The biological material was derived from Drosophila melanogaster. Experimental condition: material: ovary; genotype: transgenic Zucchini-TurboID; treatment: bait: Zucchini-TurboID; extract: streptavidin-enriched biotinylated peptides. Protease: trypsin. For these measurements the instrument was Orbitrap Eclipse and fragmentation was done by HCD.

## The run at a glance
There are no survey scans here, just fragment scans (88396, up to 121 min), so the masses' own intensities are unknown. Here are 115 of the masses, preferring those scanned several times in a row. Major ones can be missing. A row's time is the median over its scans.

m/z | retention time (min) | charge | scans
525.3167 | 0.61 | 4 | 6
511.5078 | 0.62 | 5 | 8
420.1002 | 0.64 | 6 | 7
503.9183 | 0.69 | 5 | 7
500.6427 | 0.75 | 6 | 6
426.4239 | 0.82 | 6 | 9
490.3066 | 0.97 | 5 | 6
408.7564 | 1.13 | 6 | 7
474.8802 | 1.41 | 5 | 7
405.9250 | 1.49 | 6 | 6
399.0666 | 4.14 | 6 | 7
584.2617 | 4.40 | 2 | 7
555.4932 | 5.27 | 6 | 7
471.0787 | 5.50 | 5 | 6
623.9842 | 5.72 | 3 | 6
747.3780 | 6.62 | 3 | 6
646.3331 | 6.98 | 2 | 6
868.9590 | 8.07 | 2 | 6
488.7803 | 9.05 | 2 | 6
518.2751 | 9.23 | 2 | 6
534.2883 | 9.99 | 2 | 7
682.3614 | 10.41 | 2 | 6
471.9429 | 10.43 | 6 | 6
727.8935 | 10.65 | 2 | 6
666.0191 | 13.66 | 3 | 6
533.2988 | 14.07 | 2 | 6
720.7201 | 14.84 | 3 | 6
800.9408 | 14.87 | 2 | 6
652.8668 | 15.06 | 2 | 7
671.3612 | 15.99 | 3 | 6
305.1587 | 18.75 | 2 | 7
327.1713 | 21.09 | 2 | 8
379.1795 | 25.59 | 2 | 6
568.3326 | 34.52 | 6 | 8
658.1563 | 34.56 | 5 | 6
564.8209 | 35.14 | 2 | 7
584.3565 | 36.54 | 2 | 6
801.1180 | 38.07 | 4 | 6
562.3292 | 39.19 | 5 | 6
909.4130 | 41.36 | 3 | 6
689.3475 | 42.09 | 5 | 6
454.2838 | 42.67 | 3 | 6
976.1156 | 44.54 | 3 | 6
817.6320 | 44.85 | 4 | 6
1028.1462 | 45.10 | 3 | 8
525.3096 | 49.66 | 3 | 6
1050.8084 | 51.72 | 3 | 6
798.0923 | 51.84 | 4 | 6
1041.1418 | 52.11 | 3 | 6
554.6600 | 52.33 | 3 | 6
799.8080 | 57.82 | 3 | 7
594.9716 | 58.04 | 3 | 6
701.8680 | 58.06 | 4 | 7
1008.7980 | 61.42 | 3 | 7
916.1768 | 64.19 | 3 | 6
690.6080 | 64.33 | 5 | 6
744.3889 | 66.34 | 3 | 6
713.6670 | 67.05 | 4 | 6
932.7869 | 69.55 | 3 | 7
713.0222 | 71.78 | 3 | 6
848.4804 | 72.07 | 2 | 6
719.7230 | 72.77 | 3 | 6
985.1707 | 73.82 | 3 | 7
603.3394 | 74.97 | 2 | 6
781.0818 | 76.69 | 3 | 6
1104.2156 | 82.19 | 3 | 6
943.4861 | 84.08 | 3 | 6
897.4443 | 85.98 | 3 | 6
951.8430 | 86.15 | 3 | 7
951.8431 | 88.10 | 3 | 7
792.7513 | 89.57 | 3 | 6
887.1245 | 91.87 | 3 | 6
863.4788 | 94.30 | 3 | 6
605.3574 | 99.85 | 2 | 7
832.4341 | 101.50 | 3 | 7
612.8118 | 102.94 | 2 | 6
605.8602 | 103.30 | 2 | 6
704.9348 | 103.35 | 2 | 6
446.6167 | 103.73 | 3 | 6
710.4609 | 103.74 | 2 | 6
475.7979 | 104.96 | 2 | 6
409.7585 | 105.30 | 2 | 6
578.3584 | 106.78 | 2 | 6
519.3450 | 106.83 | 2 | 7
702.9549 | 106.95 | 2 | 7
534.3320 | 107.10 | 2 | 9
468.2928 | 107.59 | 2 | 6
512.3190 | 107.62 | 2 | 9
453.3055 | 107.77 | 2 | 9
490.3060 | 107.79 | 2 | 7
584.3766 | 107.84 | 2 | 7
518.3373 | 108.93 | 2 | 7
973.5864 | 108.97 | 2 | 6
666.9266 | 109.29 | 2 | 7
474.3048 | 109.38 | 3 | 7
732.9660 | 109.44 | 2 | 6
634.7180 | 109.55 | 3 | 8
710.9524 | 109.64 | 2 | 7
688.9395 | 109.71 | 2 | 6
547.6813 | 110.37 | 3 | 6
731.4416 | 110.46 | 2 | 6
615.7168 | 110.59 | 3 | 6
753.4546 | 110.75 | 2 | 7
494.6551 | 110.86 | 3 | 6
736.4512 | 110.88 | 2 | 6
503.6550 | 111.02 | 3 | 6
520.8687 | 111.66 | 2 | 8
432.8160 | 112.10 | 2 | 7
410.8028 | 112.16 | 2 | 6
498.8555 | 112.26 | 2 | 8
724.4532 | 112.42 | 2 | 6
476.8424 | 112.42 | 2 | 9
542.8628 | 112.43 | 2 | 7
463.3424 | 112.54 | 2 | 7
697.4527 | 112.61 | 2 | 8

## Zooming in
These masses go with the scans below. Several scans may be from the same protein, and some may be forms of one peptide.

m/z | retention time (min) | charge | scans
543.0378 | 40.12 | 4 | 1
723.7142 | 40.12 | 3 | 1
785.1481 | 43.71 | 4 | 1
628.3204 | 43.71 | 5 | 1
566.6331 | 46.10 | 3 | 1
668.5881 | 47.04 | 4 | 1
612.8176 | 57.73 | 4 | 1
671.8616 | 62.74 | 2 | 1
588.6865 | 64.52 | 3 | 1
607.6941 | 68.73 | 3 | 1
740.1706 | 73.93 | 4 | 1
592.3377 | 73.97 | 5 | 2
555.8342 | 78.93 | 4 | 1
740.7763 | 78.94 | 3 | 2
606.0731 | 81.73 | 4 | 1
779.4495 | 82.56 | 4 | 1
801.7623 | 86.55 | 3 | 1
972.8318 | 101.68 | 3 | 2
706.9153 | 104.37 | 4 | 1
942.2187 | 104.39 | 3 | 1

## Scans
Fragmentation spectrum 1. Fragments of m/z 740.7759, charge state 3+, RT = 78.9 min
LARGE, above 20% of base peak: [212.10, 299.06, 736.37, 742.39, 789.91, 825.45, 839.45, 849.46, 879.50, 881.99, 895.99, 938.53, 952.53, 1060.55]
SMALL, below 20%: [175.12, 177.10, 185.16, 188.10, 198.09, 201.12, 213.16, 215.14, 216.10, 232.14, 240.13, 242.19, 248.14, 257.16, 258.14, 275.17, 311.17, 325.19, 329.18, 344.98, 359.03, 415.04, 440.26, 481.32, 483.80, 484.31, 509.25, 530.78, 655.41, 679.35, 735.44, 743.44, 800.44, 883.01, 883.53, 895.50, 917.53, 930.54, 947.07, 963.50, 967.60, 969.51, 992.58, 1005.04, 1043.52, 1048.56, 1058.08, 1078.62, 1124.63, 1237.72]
Candidate: NTIKTLIVTLMLHSPVALQK
Match confidence: fairly confident, 90%
Source protein: Exportin-2 (Cse1, Q9XZU1)
Peak identities: a2 (188.10), b2-H2O (198.09), b2 (216.10), y2-H2O (257.16), y2-NH3 (258.14), y2 (275.17), b3-H2O (311.17), b3 (329.18), y8++ (440.26), b9-H2O++ (483.80), b9-H2O++ isotope (484.31), y6 (655.41), y8 (879.50), y9 (992.58)

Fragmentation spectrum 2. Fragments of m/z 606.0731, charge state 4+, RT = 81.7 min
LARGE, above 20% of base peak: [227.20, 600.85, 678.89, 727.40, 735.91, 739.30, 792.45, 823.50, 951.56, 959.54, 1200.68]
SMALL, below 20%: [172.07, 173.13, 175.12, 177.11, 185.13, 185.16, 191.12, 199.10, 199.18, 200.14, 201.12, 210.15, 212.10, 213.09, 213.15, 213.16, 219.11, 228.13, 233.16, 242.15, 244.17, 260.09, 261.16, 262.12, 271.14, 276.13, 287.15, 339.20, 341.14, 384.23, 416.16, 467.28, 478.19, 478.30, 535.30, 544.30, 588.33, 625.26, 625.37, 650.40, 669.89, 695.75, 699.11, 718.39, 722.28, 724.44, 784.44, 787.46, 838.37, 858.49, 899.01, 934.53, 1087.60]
Candidate: FASGDFNVINGVLQTAHSLFKR
Match confidence: confident, 99%
Source protein: Exportin-2 (Cse1, Q9XZU1)
Peak identities: int(NG) (172.07), int(SL-CO) (173.13), y1 (175.12), int(VI-CO) (185.16), a2 (191.12), int(IN-CO) (200.14), int(SL) (201.12), int(VI) (213.16), b2 (219.11), int(IN) (228.13), int(LF-CO) (233.16), int(LQ) (242.15), int(SGD) (260.09), int(LF) (261.16), int(FN) (262.12), int(NGV) (271.14), int(VING) (384.23), b5 (478.19), y9-H2O++ (535.30), y9++ (544.30), y10++ (600.85), b6 (625.26), y5 (650.40), y12-H2O++ (669.89), y12++ (678.89), b7-NH3 (722.28), y13-NH3++ (727.40), y13++ (735.91), b7 (739.30), y6 (787.46), y14++ (792.45), b8 (838.37), y7 (858.49), y16++ (899.01), y8 (959.54), y9 (1087.60), y10 (1200.68)

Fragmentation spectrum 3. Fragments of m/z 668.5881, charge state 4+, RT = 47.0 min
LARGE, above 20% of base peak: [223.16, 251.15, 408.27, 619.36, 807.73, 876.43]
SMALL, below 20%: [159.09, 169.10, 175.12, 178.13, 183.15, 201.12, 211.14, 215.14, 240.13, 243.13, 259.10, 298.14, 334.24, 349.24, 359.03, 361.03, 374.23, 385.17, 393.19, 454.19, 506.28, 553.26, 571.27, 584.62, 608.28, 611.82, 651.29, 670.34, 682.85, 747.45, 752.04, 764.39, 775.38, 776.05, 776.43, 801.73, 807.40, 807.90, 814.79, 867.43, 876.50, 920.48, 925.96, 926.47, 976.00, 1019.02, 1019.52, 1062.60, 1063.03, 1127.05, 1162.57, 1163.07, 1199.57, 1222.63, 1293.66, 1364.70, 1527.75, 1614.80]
Candidate: HLPAESSVVHSYAAC(+57.02)SVEKILSMR
Match confidence: confident, 99%
Source protein: Exportin-2 (Cse1, Q9XZU1)
Peak identities: int(PA) (169.10), y1 (175.12), int(LP-CO) (183.15), int(LS) (201.12), int(LP) (211.14), a2 (223.16), b2 (251.15), int(PAE) (298.14), y6++ (374.23), int(PAES) (385.17), y3 (393.19), y4 (506.28), int(PAESSV) (571.27), y15+++ (584.62), y10++ (611.82), y5 (619.36), y12++ (682.85), y6 (747.45), y13++ (764.39), y21+++ (775.38), y22+++ (807.73), y14++ (807.90), y15-H2O++ (867.43), y15++ (876.43), y7 (876.50), b9 (920.48), y16++ (925.96), y16++ isotope (926.47), y18++ (1019.02), y18++ isotope (1019.52), y9 (1062.60), y20++ (1127.05), y21++ (1162.57), y21++ isotope (1163.07), y10 (1222.63), y11 (1293.66), y12 (1364.70), y13 (1527.75), y14 (1614.80)

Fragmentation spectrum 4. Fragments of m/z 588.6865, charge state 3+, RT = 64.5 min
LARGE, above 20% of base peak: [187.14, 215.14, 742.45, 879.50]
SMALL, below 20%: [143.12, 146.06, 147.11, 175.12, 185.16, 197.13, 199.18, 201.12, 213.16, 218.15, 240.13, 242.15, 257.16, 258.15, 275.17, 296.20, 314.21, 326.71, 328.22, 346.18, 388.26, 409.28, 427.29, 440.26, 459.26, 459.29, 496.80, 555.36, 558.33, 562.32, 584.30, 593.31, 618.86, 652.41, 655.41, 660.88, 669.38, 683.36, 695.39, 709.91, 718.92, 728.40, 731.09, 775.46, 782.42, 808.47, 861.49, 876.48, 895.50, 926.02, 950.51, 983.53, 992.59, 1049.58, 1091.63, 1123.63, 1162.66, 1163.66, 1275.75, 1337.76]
Against scan 1, the neutral mass is about 456.27 Da lighter. Shared peaks include scan 1's y2, y6, y8, y8++ and y9.
Candidate: TLIVTLMLHSPVALQK
Match confidence: confident, 99%
Source protein: Exportin-2 (Cse1, Q9XZU1)
Peak identities: y1 (147.11), int(IV-CO) (185.16), a2 (187.14), b2-H2O (197.13), int(VT) (201.12), int(IV) (213.16), b2 (215.14), int(LQ) (242.15), y2-H2O (257.16), y2-NH3 (258.15), y2 (275.17), int(IVT-H2O) (296.20), int(IVT) (314.21), b3 (328.22), int(TLM) (346.18), y3 (388.26), b4-H2O (409.28), b4 (427.29), y8++ (440.26), int(TLML) (459.26), y4 (459.29), y9++ (496.80), y10++ (562.32), y11++ (618.86), y6 (655.41), y12++ (669.38), y13-H2O++ (709.91), y13++ (718.92), y7 (742.45), y14++ (775.46), y8-H2O (861.49), y8 (879.50), y9 (992.59), b10-H2O (1091.63), y10 (1123.63), y12 (1337.76)

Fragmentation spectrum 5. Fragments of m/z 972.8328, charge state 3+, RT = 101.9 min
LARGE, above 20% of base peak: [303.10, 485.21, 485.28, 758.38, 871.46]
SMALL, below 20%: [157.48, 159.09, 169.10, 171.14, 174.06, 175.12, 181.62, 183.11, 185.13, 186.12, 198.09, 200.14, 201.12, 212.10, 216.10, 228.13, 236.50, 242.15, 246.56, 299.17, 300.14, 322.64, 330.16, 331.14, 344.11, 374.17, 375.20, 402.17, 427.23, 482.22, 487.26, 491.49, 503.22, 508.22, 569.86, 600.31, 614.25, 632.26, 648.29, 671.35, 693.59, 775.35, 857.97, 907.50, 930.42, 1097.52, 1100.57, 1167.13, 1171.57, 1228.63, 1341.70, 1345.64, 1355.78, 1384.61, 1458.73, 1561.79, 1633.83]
Candidate: (+42.01)-MEVTEANLQLLAGYLQQTLSADPNVR
Match confidence: confident, 99%
Source protein: Exportin-2 (Cse1, Q9XZU1)
Peak identities: b1 (174.06), y1 (175.12), int(VT-H2O) (183.11), int(LA) (185.13), int(NL-CO) (200.14), int(VT) (201.12), int(PN) (212.10), int(NL) (228.13), int(LQ) (242.15), int(ANL) (299.17), b2 (303.10), int(EVT) (330.16), a3 (374.17), b3 (402.17), y8-H2O++ (427.23), b4-H2O (485.21), y4 (485.28), b4 (503.22), y5 (600.31), b5-H2O (614.25), b5 (632.26), y6 (671.35), y7 (758.38), y8 (871.46), b8 (930.42), y10 (1100.57), b10 (1171.57), y11 (1228.63), y12 (1341.70), y14 (1561.79)

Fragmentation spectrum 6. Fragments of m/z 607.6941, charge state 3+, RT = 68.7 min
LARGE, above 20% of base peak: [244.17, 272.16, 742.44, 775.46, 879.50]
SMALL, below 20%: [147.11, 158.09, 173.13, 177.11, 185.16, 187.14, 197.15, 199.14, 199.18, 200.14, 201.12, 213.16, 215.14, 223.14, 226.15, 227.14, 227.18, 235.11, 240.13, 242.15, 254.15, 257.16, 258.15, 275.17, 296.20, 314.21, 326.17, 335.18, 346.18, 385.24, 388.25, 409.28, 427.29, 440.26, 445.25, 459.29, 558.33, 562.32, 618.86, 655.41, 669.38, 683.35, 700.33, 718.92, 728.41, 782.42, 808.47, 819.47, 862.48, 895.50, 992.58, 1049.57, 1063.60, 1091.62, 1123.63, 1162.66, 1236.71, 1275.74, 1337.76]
Relative to scan 4, this peptide measures about 57.02 Da heavier. The peaks in common include that scan's y9, y10, y10++, y11++, y12, y12++, y13++ and y14++. Moved by the same mass: that scan's b2 to 272.16, b3 to 385.24.
Candidate: (+57.02)-TLIVTLMLHSPVALQK
Match confidence: tentative, 55%
Source protein: Exportin-2 (Cse1, Q9XZU1), if the peptide is right
Peak identities: y1 (147.11), int(VT-CO) (173.13), int(IV-CO) (185.16), int(TL-CO) (187.14), int(LI-CO) (199.18), int(VT) (201.12), int(IV) (213.16), int(TL) (215.14), int(LI) (227.18), int(LQ) (242.15), a2 (244.17), b2-H2O (254.15), y2-H2O (257.16), y2-NH3 (258.15), b2 (272.16), y2 (275.17), int(IVT-H2O) (296.20), int(IVT) (314.21), int(TLM) (346.18), b3 (385.24), y3 (388.25), int(LIVT) (427.29), y8++ (440.26), int(VTLM) (445.25), y4 (459.29), y10++ (562.32), y11++ (618.86), y6 (655.41), y12++ (669.38), y13++ (718.92), y7 (742.44), y14++ (775.46), y8-NH3 (862.48), y8 (879.50), y9 (992.58), y10 (1123.63), y11 (1236.71), y12 (1337.76)

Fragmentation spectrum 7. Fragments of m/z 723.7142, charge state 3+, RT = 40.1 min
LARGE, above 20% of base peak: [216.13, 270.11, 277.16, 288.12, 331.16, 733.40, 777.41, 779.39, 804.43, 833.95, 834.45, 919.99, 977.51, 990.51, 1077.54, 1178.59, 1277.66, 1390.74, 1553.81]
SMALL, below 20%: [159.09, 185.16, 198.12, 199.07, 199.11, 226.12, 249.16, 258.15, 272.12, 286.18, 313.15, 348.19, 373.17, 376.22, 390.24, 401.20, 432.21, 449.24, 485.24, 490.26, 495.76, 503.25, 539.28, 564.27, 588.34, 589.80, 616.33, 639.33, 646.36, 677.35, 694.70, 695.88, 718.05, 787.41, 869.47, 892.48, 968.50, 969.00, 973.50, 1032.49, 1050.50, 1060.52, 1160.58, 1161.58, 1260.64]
Candidate: SKDTAIYLVTSWASRGGTQK
Match confidence: confident, 99%
Source protein: Exportin-2 (Cse1, Q9XZU1)
Peak identities: immonium W (159.09), b2-H2O (198.12), b2-NH3 (199.11), b2 (216.13), int(IY-CO) (249.16), y2-NH3 (258.15), int(DTA-H2O) (270.11), int(IY) (277.16), int(TAI) (286.18), int(DTA) (288.12), b3-H2O (313.15), b3 (331.16), int(AIY) (348.19), y3 (376.22), int(IYL) (390.24), int(DTAI) (401.20), b4 (432.21), int(TAIY) (449.24), b5-H2O (485.24), y5 (490.26), y9++ (495.76), b5 (503.25), y10++ (539.28), a6 (588.34), y11++ (589.80), b6 (616.33), y12++ (639.33), y6 (646.36), y19+++ (694.70), y13++ (695.88), precursor-NH3+++ (718.05), y7 (733.40), y14++ (777.41), b7 (779.39), y8-NH3 (787.41), y8 (804.43), y15++ (833.95), y15++ isotope (834.45), y16++ (869.47), b8 (892.48), y17++ (919.99), y18-H2O++ (968.50), y18-NH3++ (969.00), y18++ (977.51), y9 (990.51), y10-NH3 (1060.52), y10 (1077.54), y11-H2O (1160.58), y11-NH3 (1161.58), y11 (1178.59), y12-NH3 (1260.64), y12 (1277.66), y13 (1390.74), y14 (1553.81)

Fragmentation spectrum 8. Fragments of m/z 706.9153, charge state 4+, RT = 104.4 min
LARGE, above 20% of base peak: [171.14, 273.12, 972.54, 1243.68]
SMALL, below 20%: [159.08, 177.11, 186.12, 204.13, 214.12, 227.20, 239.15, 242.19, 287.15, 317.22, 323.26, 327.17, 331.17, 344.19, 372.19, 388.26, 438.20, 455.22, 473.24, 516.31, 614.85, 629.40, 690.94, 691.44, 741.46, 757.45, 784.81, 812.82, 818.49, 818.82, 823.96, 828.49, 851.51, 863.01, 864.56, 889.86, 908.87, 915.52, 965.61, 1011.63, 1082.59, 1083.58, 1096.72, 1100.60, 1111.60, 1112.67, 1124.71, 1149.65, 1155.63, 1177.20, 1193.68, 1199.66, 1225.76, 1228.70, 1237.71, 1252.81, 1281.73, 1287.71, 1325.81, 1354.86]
Candidate: TGNVTPLIRLISAFIKQGSAQIQALGK
Match confidence: confident, 99%
Source protein: Exportin-2 (Cse1, Q9XZU1)
Peak identities: b2 (159.08), y2-H2O (186.12), y2 (204.13), b3 (273.12), y3 (317.22), a4 (344.19), b4 (372.19), y4 (388.26), b5-H2O (455.22), b5 (473.24), y5 (516.31), y12++ (614.85), y6 (629.40), y7 (757.45), y22+++ (784.81), y23+++ (818.49), y23+++ isotope (818.82), y16++ (823.96), y8 (828.49), y24+++ (851.51), y9 (915.52), y10 (972.54), y11-H2O (1082.59), y11-NH3 (1083.58), y11 (1100.60), y12 (1228.70)

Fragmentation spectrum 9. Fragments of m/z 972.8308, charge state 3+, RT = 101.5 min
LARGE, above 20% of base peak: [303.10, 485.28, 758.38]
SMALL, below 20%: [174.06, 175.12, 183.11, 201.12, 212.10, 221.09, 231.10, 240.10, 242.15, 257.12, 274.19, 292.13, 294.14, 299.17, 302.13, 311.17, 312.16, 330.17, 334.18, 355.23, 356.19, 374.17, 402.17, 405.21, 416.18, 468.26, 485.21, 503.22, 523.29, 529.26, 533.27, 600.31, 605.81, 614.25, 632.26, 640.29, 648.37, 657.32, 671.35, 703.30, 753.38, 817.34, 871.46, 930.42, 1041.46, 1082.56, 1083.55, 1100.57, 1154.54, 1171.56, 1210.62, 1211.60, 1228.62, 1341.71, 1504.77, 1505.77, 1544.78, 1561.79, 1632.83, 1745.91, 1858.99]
The same precursor as scan 5 and at about the same time. The peaks in common include scan 5's y5, y6, y7, y8, y10, y11, y12 and y14.
Candidate: (+42.01)-MEVTEANLQLLAGYLQQTLSADPNVR
Match confidence: confident, 99%
Source protein: Exportin-2 (Cse1, Q9XZU1)
Peak identities: b1 (174.06), y1 (175.12), int(VT-H2O) (183.11), int(VT) (201.12), int(PN) (212.10), int(GY) (221.09), int(TE) (231.10), int(LQ) (242.15), int(QQ) (257.12), y2 (274.19), int(AGY) (292.13), int(ANL) (299.17), int(TEA) (302.13), b2 (303.10), int(PNV) (311.17), int(EVT-H2O) (312.16), int(EVT) (330.17), int(GYL) (334.18), int(LQL) (355.23), int(NLQ) (356.19), a3 (374.17), b3 (402.17), int(YLQ) (405.21), int(TEAN) (416.18), y4-NH3 (468.26), b4-H2O (485.21), y4 (485.28), b4 (503.22), int(YLQQ) (533.27), y5 (600.31), y11-H2O++ (605.81), b5-H2O (614.25), b5 (632.26), y6 (671.35), b6 (703.30), y7 (758.38), b7 (817.34), y8 (871.46), b8 (930.42), b9-NH3 (1041.46), y10-H2O (1082.56), y10-NH3 (1083.55), y10 (1100.57), b10-NH3 (1154.54), b10 (1171.56), y11-H2O (1210.62), y11-NH3 (1211.60), y11 (1228.62), y12 (1341.71), y13 (1504.77), y13 isotope (1505.77), y14-NH3 (1544.78), y14 (1561.79), y15 (1632.83), y16 (1745.91), y17 (1858.99)

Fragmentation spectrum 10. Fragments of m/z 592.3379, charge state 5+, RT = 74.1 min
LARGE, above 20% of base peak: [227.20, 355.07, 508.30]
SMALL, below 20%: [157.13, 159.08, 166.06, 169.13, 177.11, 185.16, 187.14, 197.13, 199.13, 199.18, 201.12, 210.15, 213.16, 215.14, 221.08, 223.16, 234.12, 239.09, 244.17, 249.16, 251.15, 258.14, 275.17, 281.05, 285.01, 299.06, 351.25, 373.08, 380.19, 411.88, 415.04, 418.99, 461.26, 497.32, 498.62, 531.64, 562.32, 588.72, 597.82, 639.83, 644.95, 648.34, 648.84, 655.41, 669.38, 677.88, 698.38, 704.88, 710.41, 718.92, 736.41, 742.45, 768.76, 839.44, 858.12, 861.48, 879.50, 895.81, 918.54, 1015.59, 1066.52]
Against scan 1, the neutral mass is about 737.35 Da heavier. Recurring here: scan 1's y2, y6 and y8. Moved by the same mass: that scan's b3 to 1066.52 (b9 here).
Candidate: IHESDRNTIKTLIVTLMLHSPVALQK
Match confidence: confident, 99%
Source protein: Exportin-2 (Cse1, Q9XZU1)
Peak identities: a2 (223.16), b2 (251.15), y2-NH3 (258.14), y2 (275.17), b3 (380.19), y10++ (562.32), b10++ (597.82), b11++ (648.34), y6 (655.41), y12++ (669.38), b12++ (704.88), y13++ (718.92), y7 (742.45), b15++ (861.48), y8 (879.50), b9 (1066.52)

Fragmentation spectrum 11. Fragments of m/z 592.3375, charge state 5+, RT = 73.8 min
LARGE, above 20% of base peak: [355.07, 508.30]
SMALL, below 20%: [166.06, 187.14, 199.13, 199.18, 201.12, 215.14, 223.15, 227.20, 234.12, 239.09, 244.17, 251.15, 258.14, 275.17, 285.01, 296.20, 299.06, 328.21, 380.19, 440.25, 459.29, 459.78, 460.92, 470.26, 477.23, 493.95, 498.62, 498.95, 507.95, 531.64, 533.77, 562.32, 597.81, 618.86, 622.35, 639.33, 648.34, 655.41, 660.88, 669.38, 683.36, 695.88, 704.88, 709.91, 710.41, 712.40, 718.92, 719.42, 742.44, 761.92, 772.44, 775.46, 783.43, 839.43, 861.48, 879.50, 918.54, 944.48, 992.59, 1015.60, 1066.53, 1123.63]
The same precursor as scan 10 and at about the same time. Recurring here: that scan's b15++, y2, y6, y7, y8, y10++, y12++ and y13++.
Candidate: IHESDRNTIKTLIVTLMLHSPVALQK
Match confidence: confident, 99%
Source protein: Exportin-2 (Cse1, Q9XZU1)
Peak identities: a2 (223.15), b2 (251.15), y2-NH3 (258.14), y2 (275.17), y6++ (328.21), b3 (380.19), y8++ (440.25), y4 (459.29), b12+++ (470.26), b8++ (477.23), b13+++ (507.95), b9++ (533.77), y10++ (562.32), b10++ (597.81), y11++ (618.86), b11-H2O++ (639.33), b11++ (648.34), y6 (655.41), y12++ (669.38), b12-H2O++ (695.88), b12++ (704.88), y13-H2O++ (709.91), y13-NH3++ (710.41), y13++ (718.92), y13++ isotope (719.42), y7 (742.44), y14++ (775.46), b15++ (861.48), y8 (879.50), y9 (992.59), b9 (1066.53), y10 (1123.63)

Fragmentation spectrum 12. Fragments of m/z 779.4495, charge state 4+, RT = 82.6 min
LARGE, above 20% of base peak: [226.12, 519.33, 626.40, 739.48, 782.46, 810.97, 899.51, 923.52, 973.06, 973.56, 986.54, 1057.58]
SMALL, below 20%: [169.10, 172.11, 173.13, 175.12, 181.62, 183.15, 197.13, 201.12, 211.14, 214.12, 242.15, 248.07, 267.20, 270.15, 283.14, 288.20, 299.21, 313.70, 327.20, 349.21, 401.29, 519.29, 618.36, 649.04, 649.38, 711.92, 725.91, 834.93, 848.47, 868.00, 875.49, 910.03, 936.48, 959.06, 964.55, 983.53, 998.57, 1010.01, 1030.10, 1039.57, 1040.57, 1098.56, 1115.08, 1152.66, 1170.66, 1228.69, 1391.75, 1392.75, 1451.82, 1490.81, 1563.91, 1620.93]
Candidate: AAAIKYVMVFRSILGPQVLASC(+57.02)LPQLIR
Match confidence: confident, 99%
Source protein: Exportin-2 (Cse1, Q9XZU1)
Peak identities: int(SI-CO) (173.13), y1 (175.12), int(LP-CO) (183.15), int(SI) (201.12), int(LP) (211.14), b3 (214.12), int(PQ) (226.12), int(QL) (242.15), int(SC(+57.02)) (248.07), int(GPQ) (283.14), y2 (288.20), a4 (299.21), y5++ (313.70), b4 (327.20), y3 (401.29), b6 (618.36), y5 (626.40), b18+++ (649.04), b18+++ isotope (649.38), b13++ (725.91), y6 (739.48), b14++ (782.46), b15++ (810.97), b8 (848.47), y7 (899.51), b17++ (923.52), b18++ (973.06), b18++ isotope (973.56), y8 (986.54), y9-H2O (1039.57), y9-H2O isotope (1040.57), y9 (1057.58), y10-H2O (1152.66), y10 (1170.66), b14 (1563.91), b15 (1620.93)

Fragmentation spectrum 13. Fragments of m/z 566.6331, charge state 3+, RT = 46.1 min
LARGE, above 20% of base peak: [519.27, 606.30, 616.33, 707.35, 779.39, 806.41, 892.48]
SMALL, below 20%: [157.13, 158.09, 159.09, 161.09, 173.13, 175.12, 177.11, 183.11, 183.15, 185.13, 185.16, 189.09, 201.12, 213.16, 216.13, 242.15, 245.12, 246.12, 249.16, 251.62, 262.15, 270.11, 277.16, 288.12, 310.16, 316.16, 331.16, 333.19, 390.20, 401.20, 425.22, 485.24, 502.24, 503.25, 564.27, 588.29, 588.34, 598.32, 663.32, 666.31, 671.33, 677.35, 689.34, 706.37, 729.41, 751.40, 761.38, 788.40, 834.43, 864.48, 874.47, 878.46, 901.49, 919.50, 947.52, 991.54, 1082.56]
Relative to scan 7, the neutral mass is about 471.24 Da lighter. The peaks in common include scan 7's b2, b3, b5, b6, b7 and b8. Moved by the same mass: that scan's y6 to 175.12 (y1 here), y7 to 262.15 (y2 here), y8 to 333.19 (y3 here), y9 to 519.27 (y4 here), y10 to 606.30 (y5 here).
Candidate: SKDTAIYLVTSWASR
Match confidence: confident, 99%
Source protein: Exportin-2 (Cse1, Q9XZU1)
Peak identities: int(AI-CO) (157.13), y1-NH3 (158.09), immonium W (159.09), int(TS-CO) (161.09), int(VT-CO) (173.13), y1 (175.12), int(VT-H2O) (183.11), int(AI) (185.13), int(LV-CO) (185.16), int(TS) (189.09), int(VT) (201.12), int(LV) (213.16), b2 (216.13), y2-NH3 (245.12), int(IY-CO) (249.16), y4-NH3++ (251.62), y2 (262.15), int(DTA-H2O) (270.11), int(IY) (277.16), int(DTA) (288.12), y3-NH3 (316.16), b3 (331.16), y3 (333.19), b7++ (390.20), int(DTAI) (401.20), b5-H2O (485.24), y4-NH3 (502.24), b5 (503.25), y4 (519.27), y5-H2O (588.29), a6 (588.34), y5 (606.30), b6 (616.33), y6-H2O (689.34), y6 (707.35), a7 (751.40), b7-H2O (761.38), b7 (779.39), y7-H2O (788.40), y7 (806.41), a8 (864.48), b8-H2O (874.47), b8 (892.48), y8-H2O (901.49), y8 (919.50), b9 (991.54), y9 (1082.56)

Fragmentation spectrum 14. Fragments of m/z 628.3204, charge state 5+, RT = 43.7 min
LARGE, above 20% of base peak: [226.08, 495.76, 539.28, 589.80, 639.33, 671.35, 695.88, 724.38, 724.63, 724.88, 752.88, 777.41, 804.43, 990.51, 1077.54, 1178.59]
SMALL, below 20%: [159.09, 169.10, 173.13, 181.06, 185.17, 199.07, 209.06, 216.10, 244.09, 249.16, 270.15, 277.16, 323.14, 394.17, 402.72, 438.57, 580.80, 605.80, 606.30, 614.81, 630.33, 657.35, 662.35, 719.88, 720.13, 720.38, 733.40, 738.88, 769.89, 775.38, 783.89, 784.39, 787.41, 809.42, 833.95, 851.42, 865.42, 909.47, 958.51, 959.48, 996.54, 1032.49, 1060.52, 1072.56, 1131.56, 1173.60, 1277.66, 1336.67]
Compared with scan 7, the neutral mass is about 968.44 Da heavier. Shared peaks include that scan's y10++, y11, y11++, y12, y12++, y13++, y14++ and y15++.
Candidate: ENPATNWRSKDTAIYLVTSWASRGGTQK
Match confidence: fairly confident, 90%
Source protein: Exportin-2 (Cse1, Q9XZU1)
Peak identities: immonium W (159.09), int(PA) (169.10), a2 (216.10), b2-H2O (226.08), b2 (244.09), int(IY-CO) (249.16), int(PAT) (270.15), int(IY) (277.16), b3-H2O (323.14), b4-H2O (394.17), y8++ (402.72), y9++ (495.76), y10++ (539.28), y11-H2O++ (580.80), y11++ (589.80), y12-H2O++ (630.33), y12++ (639.33), y13++ (695.88), y7 (733.40), y14++ (777.41), b14-H2O++ (783.89), b14-NH3++ (784.39), y8-NH3 (787.41), y8 (804.43), y15++ (833.95), b15-H2O++ (865.42), y24+++ (909.47), y9 (990.51), y10-NH3 (1060.52), y10 (1077.54), y11 (1178.59), y12 (1277.66)

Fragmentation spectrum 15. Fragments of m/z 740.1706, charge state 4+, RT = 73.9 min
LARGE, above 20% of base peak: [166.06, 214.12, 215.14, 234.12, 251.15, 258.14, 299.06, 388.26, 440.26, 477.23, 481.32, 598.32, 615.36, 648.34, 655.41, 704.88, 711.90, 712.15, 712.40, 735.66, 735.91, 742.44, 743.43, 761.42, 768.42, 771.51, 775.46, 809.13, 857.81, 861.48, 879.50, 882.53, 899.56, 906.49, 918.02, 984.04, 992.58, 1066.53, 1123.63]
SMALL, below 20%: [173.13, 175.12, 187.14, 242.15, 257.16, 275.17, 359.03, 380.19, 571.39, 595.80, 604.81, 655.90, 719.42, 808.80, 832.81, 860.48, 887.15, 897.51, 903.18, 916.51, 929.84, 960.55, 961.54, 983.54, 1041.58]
Same neutral mass as scan 10, at another charge and at about the same time. Recurring here: that scan's b9, b11++, b12++, b15++, y2, y6, y7 and y8.
Candidate: IHESDRNTIKTLIVTLMLHSPVALQK
Match confidence: confident, 99%
Source protein: Exportin-2 (Cse1, Q9XZU1)
Peak identities: int(TI-CO) (187.14), int(TI) (215.14), int(LQ) (242.15), b2 (251.15), y2-H2O (257.16), y2-NH3 (258.14), y2 (275.17), b3 (380.19), y3 (388.26), y8++ (440.26), b8++ (477.23), b11++ (648.34), y6 (655.41), b12++ (704.88), y25++++ (711.90), y25++++ isotope (712.15), y25++++ 2nd isotope (712.40), precursor-H2O++++ (735.66), precursor-NH3++++ (735.91), y7 (742.44), b13++ (761.42), b20+++ (768.42), y14++ (775.46), b15++ (861.48), y8 (879.50), y16++ (882.53), y24+++ (903.18), b16++ (918.02), b17++ (983.54), b17++ isotope (984.04), y9 (992.58), b9 (1066.53), y10 (1123.63)

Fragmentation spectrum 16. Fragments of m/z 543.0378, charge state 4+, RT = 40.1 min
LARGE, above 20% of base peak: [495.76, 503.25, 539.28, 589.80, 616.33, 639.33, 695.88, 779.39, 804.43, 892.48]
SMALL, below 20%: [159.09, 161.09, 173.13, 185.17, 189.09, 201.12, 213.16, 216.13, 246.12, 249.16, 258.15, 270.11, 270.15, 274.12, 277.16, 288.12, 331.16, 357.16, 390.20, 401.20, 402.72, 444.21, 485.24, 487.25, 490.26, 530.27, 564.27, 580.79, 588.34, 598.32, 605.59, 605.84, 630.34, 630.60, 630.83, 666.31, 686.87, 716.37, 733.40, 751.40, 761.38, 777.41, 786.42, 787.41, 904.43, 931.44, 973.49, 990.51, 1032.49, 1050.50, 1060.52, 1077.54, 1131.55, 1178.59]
Same neutral mass as scan 7, at another charge and at about the same time. The peaks in common include scan 7's y9++, y10, y10++, y11, y11++, y12++, y13++ and y14++.
Candidate: SKDTAIYLVTSWASRGGTQK
Match confidence: confident, 99%
Source protein: Exportin-2 (Cse1, Q9XZU1)
Peak identities: immonium W (159.09), int(TS-CO) (161.09), int(VT-CO) (173.13), int(LV-CO) (185.17), int(TS) (189.09), int(VT) (201.12), int(LV) (213.16), b2 (216.13), int(SW-CO) (246.12), int(IY-CO) (249.16), y2-NH3 (258.15), int(DTA-H2O) (270.11), int(SW) (274.12), int(IY) (277.16), int(DTA) (288.12), b3 (331.16), b7++ (390.20), int(DTAI) (401.20), y8++ (402.72), b5-H2O (485.24), y9-NH3++ (487.25), y5 (490.26), y9++ (495.76), b5 (503.25), y10-H2O++ (530.27), y10++ (539.28), y11-H2O++ (580.79), a6 (588.34), y11++ (589.80), b6-H2O (598.32), b6 (616.33), y12++ (639.33), y13-H2O++ (686.87), y13++ (695.88), y7-NH3 (716.37), y7 (733.40), a7 (751.40), b7-H2O (761.38), y14++ (777.41), b7 (779.39), y8-H2O (786.42), y8-NH3 (787.41), y8 (804.43), b8 (892.48), y9-NH3 (973.49), y9 (990.51), y10-NH3 (1060.52), y10 (1077.54), y11 (1178.59)

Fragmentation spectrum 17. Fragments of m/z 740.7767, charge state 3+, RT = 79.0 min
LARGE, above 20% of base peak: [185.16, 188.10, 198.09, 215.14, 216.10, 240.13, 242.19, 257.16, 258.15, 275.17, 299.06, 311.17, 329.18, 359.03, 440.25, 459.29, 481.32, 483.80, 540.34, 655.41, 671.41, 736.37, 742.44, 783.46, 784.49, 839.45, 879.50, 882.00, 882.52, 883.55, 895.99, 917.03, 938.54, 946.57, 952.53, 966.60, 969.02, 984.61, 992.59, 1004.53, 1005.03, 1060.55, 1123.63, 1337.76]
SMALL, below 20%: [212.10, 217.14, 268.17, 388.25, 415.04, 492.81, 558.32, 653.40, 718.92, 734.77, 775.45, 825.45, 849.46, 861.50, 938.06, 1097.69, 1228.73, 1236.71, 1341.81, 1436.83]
The same precursor as scan 1 and at about the same time. The peaks in common include that scan's b2, b3, y2, y6, y8, y8++ and y9.
Candidate: NTIKTLIVTLMLHSPVALQK
Match confidence: confident, 99%
Source protein: Exportin-2 (Cse1, Q9XZU1)
Peak identities: a2 (188.10), b2-H2O (198.09), int(TI) (215.14), b2 (216.10), int(IK) (242.19), y2-H2O (257.16), y2-NH3 (258.15), int(PVA) (268.17), y2 (275.17), b3-H2O (311.17), b3 (329.18), y3 (388.25), y8++ (440.25), y4 (459.29), b9-H2O++ (483.80), b9++ (492.81), b10-H2O++ (540.34), b5 (558.32), b6-H2O (653.40), y6 (655.41), b6 (671.41), y13++ (718.92), precursor-H2O+++ (734.77), y7 (742.44), y14++ (775.45), b14++ (783.46), b7 (784.49), y8-H2O (861.50), y8 (879.50), y16++ (882.52), b17++ (917.03), y17-NH3++ (938.06), y17++ (946.57), b9-H2O (966.60), b9 (984.61), y9 (992.59), b10 (1097.69), y10 (1123.63), b11 (1228.73), y11 (1236.71), y12 (1337.76), b12 (1341.81), y13 (1436.83)

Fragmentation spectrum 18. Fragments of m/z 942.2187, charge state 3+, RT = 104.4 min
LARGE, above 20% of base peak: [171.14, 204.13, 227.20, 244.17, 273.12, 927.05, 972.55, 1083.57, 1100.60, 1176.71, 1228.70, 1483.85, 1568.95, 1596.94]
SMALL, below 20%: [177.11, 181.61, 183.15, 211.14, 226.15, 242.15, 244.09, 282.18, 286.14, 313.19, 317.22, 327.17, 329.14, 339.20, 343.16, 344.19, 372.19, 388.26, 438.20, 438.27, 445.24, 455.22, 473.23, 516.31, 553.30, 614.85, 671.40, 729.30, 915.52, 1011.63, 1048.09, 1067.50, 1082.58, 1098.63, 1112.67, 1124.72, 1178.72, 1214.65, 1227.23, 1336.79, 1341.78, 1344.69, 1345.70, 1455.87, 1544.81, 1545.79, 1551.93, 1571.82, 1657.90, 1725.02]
Same neutral mass as scan 8, in a different charge state and at about the same time. The peaks in common include that scan's y3, y4, y5, y9, y10, y11, y12 and y12++.
Candidate: TGNVTPLIRLISAFIKQGSAQIQALGK
Match confidence: confident, 99%
Source protein: Exportin-2 (Cse1, Q9XZU1)
Peak identities: int(PL-CO) (183.15), y2 (204.13), int(PL) (211.14), int(QI) (242.15), b3 (273.12), int(AQI) (313.19), y3 (317.22), a4 (344.19), b4 (372.19), y4 (388.26), a5 (445.24), b5-H2O (455.22), b5 (473.23), y5 (516.31), y12++ (614.85), y13++ (671.40), y9 (915.52), b17++ (927.05), y10 (972.55), y11-H2O (1082.58), y11-NH3 (1083.57), b21++ (1098.63), y11 (1100.60), y22++ (1176.71), b11 (1178.72), y23++ (1227.23), y12 (1228.70), b13 (1336.79), y13 (1341.78), a14 (1455.87), b14 (1483.85), a15 (1568.95), b15 (1596.94)
Likely co-fragmented peptide: LGDQEADPIAGVISIMLHTYINEVPK, charge 3, m/z 941.83; its peaks: y2 (244.17), b3 (286.14), b7 (729.30), b11 (1067.50), y11 (1344.69), y13 (1544.81), y14 (1657.90)

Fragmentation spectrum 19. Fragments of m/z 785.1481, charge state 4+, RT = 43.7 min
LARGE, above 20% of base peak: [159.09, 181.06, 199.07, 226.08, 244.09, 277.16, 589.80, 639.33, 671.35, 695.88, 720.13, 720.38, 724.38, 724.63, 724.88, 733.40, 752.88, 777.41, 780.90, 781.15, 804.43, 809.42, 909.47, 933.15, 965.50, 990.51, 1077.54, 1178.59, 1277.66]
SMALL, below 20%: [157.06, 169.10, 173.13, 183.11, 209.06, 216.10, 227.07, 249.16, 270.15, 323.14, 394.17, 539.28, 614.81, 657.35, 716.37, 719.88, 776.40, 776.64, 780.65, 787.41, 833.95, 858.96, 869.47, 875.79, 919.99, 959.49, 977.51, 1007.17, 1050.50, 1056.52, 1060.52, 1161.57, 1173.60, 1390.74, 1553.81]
Same neutral mass as scan 14, in a different charge state and at about the same time. Shared peaks include that scan's y11, y11++, y12, y12++, y13++, y14++, y15++ and y24+++.
Candidate: ENPATNWRSKDTAIYLVTSWASRGGTQK
Match confidence: confident, 99%
Source protein: Exportin-2 (Cse1, Q9XZU1)
Peak identities: immonium W (159.09), int(PA) (169.10), a2 (216.10), b2-H2O (226.08), b2-NH3 (227.07), b2 (244.09), int(IY-CO) (249.16), int(PAT) (270.15), int(IY) (277.16), b3-H2O (323.14), b4-H2O (394.17), y10++ (539.28), y11++ (589.80), y12++ (639.33), y13++ (695.88), y7-NH3 (716.37), y26++++ (724.38), y26++++ isotope (724.63), y26++++ 2nd isotope (724.88), y7 (733.40), y14++ (777.41), precursor-H2O++++ (780.65), precursor-NH3++++ (780.90), precursor-NH3++++ isotope (781.15), y8-NH3 (787.41), y8 (804.43), y15++ (833.95), y16++ (869.47), y23+++ (875.79), y24+++ (909.47), y17++ (919.99), y25+++ (933.15), y26+++ (965.50), y18++ (977.51), y9 (990.51), y10-NH3 (1060.52), y10 (1077.54), y11-NH3 (1161.57), y11 (1178.59), y12 (1277.66), y13 (1390.74), y14 (1553.81)

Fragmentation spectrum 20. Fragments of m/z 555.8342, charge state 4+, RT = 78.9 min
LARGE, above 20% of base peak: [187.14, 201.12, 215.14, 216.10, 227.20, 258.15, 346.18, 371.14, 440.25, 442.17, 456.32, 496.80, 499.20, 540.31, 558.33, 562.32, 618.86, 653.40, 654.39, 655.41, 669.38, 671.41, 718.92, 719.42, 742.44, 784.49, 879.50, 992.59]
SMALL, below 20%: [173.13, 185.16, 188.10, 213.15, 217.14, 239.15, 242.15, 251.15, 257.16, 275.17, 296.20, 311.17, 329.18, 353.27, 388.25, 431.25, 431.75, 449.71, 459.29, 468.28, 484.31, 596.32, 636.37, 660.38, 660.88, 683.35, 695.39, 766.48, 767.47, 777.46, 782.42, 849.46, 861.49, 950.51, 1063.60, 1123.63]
Same neutral mass as scan 17, at another charge and at about the same time. The peaks in common include that scan's y4, y6, y7, y8, y8++, y9, y10 and y13++.
Candidate: NTIKTLIVTLMLHSPVALQK
Match confidence: confident, 99%
Source protein: Exportin-2 (Cse1, Q9XZU1)
Peak identities: int(VT-CO) (173.13), int(TI-CO) (187.14), a2 (188.10), int(VT) (201.12), int(TI) (215.14), b2 (216.10), int(LQ) (242.15), int(LH) (251.15), y2-H2O (257.16), y2-NH3 (258.15), y2 (275.17), b3-H2O (311.17), b3 (329.18), int(TLM) (346.18), y3 (388.25), y8-H2O++ (431.25), y8++ (440.25), int(IKTL) (456.32), y4 (459.29), y9++ (496.80), b5-H2O (540.31), b5 (558.33), y10++ (562.32), y11++ (618.86), b6-H2O (653.40), y6 (655.41), y12-H2O++ (660.38), y12-H2O++ isotope (660.88), y12++ (669.38), b6 (671.41), y13++ (718.92), y13++ isotope (719.42), y7 (742.44), b7-H2O (766.48), b7-NH3 (767.47), b7 (784.49), y8-H2O (861.49), y8 (879.50), y9 (992.59), y10 (1123.63)

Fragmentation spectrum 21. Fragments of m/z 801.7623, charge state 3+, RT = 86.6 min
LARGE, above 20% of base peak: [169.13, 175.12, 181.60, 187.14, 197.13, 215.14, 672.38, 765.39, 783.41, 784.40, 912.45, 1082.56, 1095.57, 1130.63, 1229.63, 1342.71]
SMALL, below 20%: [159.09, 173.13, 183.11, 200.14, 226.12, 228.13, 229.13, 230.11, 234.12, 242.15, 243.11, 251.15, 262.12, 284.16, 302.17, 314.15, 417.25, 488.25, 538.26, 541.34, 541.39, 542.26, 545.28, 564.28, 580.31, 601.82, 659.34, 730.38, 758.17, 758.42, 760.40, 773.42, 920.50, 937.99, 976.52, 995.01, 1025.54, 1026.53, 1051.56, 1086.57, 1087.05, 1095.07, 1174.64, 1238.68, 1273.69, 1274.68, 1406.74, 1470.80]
Candidate: TLSINFEQKIFGIFGQYLER
Match confidence: confident, 99%
Source protein: Exportin-2 (Cse1, Q9XZU1)
Peak identities: y1 (175.12), a2 (187.14), b2-H2O (197.13), int(IN-CO) (200.14), b2 (215.14), int(IN) (228.13), int(NF-CO) (234.12), int(NF) (262.12), b3-H2O (284.16), b3 (302.17), y3 (417.25), y4 (580.31), b6-NH3 (659.34), y6 (765.39), y7 (912.45), y15++ (937.99), y16++ (995.01), y8 (1025.54), y17++ (1051.56), y9 (1082.56), y18++ (1095.07), y18++ isotope (1095.57), b10 (1174.64), y10 (1229.63), y11 (1342.71), y12 (1470.80)

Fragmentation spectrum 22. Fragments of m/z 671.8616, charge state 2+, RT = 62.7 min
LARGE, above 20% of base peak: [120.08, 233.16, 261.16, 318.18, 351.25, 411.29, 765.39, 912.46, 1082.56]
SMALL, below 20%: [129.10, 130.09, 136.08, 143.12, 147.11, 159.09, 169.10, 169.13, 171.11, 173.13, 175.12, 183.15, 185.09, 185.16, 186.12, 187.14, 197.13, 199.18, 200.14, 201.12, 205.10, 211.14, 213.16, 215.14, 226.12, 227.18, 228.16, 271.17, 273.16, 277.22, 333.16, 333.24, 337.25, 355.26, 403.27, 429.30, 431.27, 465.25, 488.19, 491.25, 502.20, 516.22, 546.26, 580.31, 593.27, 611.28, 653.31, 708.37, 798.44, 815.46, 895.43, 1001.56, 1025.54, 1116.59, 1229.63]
Against scan 21, the neutral mass is about 1060.56 Da lighter. Shared peaks include scan 21's y1, y4, y6, y7, y8, y9 and y10.
Candidate: IFGIFGQYLER
Match confidence: confident, 99%
Source protein: Exportin-2 (Cse1, Q9XZU1)
Peak identities: immonium F (120.08), immonium Y (136.08), int(GI-CO) (143.12), int(GI) (171.11), y1 (175.12), int(FG) (205.10), a2 (233.16), b2 (261.16), b3 (318.18), int(FGQ) (333.16), a4 (403.27), b4 (431.27), int(FGIF) (465.25), y4 (580.31), y5 (708.37), y6 (765.39), y7-NH3 (895.43), y7 (912.46), y8 (1025.54), y9 (1082.56), y10 (1229.63)

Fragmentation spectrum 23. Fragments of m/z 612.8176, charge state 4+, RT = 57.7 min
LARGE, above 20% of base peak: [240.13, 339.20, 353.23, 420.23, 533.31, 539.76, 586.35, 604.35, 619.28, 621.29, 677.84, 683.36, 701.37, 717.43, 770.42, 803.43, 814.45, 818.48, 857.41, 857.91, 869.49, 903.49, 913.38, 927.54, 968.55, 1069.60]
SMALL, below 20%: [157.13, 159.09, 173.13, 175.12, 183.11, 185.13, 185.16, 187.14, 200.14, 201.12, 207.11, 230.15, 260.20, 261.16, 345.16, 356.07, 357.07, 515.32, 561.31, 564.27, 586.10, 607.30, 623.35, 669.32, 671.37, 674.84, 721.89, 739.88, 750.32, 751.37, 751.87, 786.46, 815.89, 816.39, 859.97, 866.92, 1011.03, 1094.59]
Candidate: NPSRPQFNHYLFETLALC(+57.02)IK
Match confidence: confident, 99%
Source protein: Exportin-2 (Cse1, Q9XZU1)
Peak identities: y2 (260.20), int(ALC(+57.02)) (345.16), y3 (420.23), y4 (533.31), b9++ (539.76), y5 (604.35), b10++ (621.29), b11-NH3++ (669.32), b11++ (677.84), y6 (717.43), b12++ (751.37), b12++ isotope (751.87), b13++ (815.89), b13++ isotope (816.39), y7 (818.48), b14-H2O++ (857.41), b14-H2O++ isotope (857.91), y9 (1094.59)

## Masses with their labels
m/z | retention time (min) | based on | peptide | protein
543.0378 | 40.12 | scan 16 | SKDTAIYLVTSWASRGGTQK | Cse1
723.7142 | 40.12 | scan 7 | SKDTAIYLVTSWASRGGTQK | Cse1
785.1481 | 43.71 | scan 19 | ENPATNWRSKDTAIYLVTSWASRGGTQK | Cse1
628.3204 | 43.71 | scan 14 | ENPATNWRSKDTAIYLVTSWASRGGTQK | Cse1
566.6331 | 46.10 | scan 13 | SKDTAIYLVTSWASR | Cse1
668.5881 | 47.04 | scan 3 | HLPAESSVVHSYAAC(+57.02)SVEKILSMR | Cse1
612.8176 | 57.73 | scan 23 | NPSRPQFNHYLFETLALC(+57.02)IK | Cse1
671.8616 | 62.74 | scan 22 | IFGIFGQYLER | Cse1
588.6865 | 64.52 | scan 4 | TLIVTLMLHSPVALQK | Cse1
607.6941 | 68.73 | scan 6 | (+57.02)-TLIVTLMLHSPVALQK (uncertain) | Cse1, if the peptide is right
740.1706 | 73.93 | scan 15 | IHESDRNTIKTLIVTLMLHSPVALQK | Cse1
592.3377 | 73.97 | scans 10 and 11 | IHESDRNTIKTLIVTLMLHSPVALQK | Cse1
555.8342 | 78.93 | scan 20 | NTIKTLIVTLMLHSPVALQK | Cse1
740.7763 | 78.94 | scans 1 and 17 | NTIKTLIVTLMLHSPVALQK | Cse1
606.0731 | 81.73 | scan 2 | FASGDFNVINGVLQTAHSLFKR | Cse1
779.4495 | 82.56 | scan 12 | AAAIKYVMVFRSILGPQVLASC(+57.02)LPQLIR | Cse1
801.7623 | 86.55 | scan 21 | TLSINFEQKIFGIFGQYLER | Cse1
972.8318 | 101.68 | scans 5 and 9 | (+42.01)-MEVTEANLQLLAGYLQQTLSADPNVR | Cse1
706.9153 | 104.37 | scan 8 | TGNVTPLIRLISAFIKQGSAQIQALGK | Cse1
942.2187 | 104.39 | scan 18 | TGNVTPLIRLISAFIKQGSAQIQALGK | Cse1

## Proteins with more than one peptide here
- Scans 1, 2, 3, 4, 5, 7, 8, 9, 10, 11, 12, 13, 14, 15, 16, 17, 18, 19, 20, 21, 22 and 23: 14 peptides of Exportin-2 (Cse1, Q9XZU1). These scans cover residues 1-26, 87-112, 141-162, 395-414, 421-448, 485-536, 611-630 and 703-729 of its 975 residues. Scan 6 may belong here too.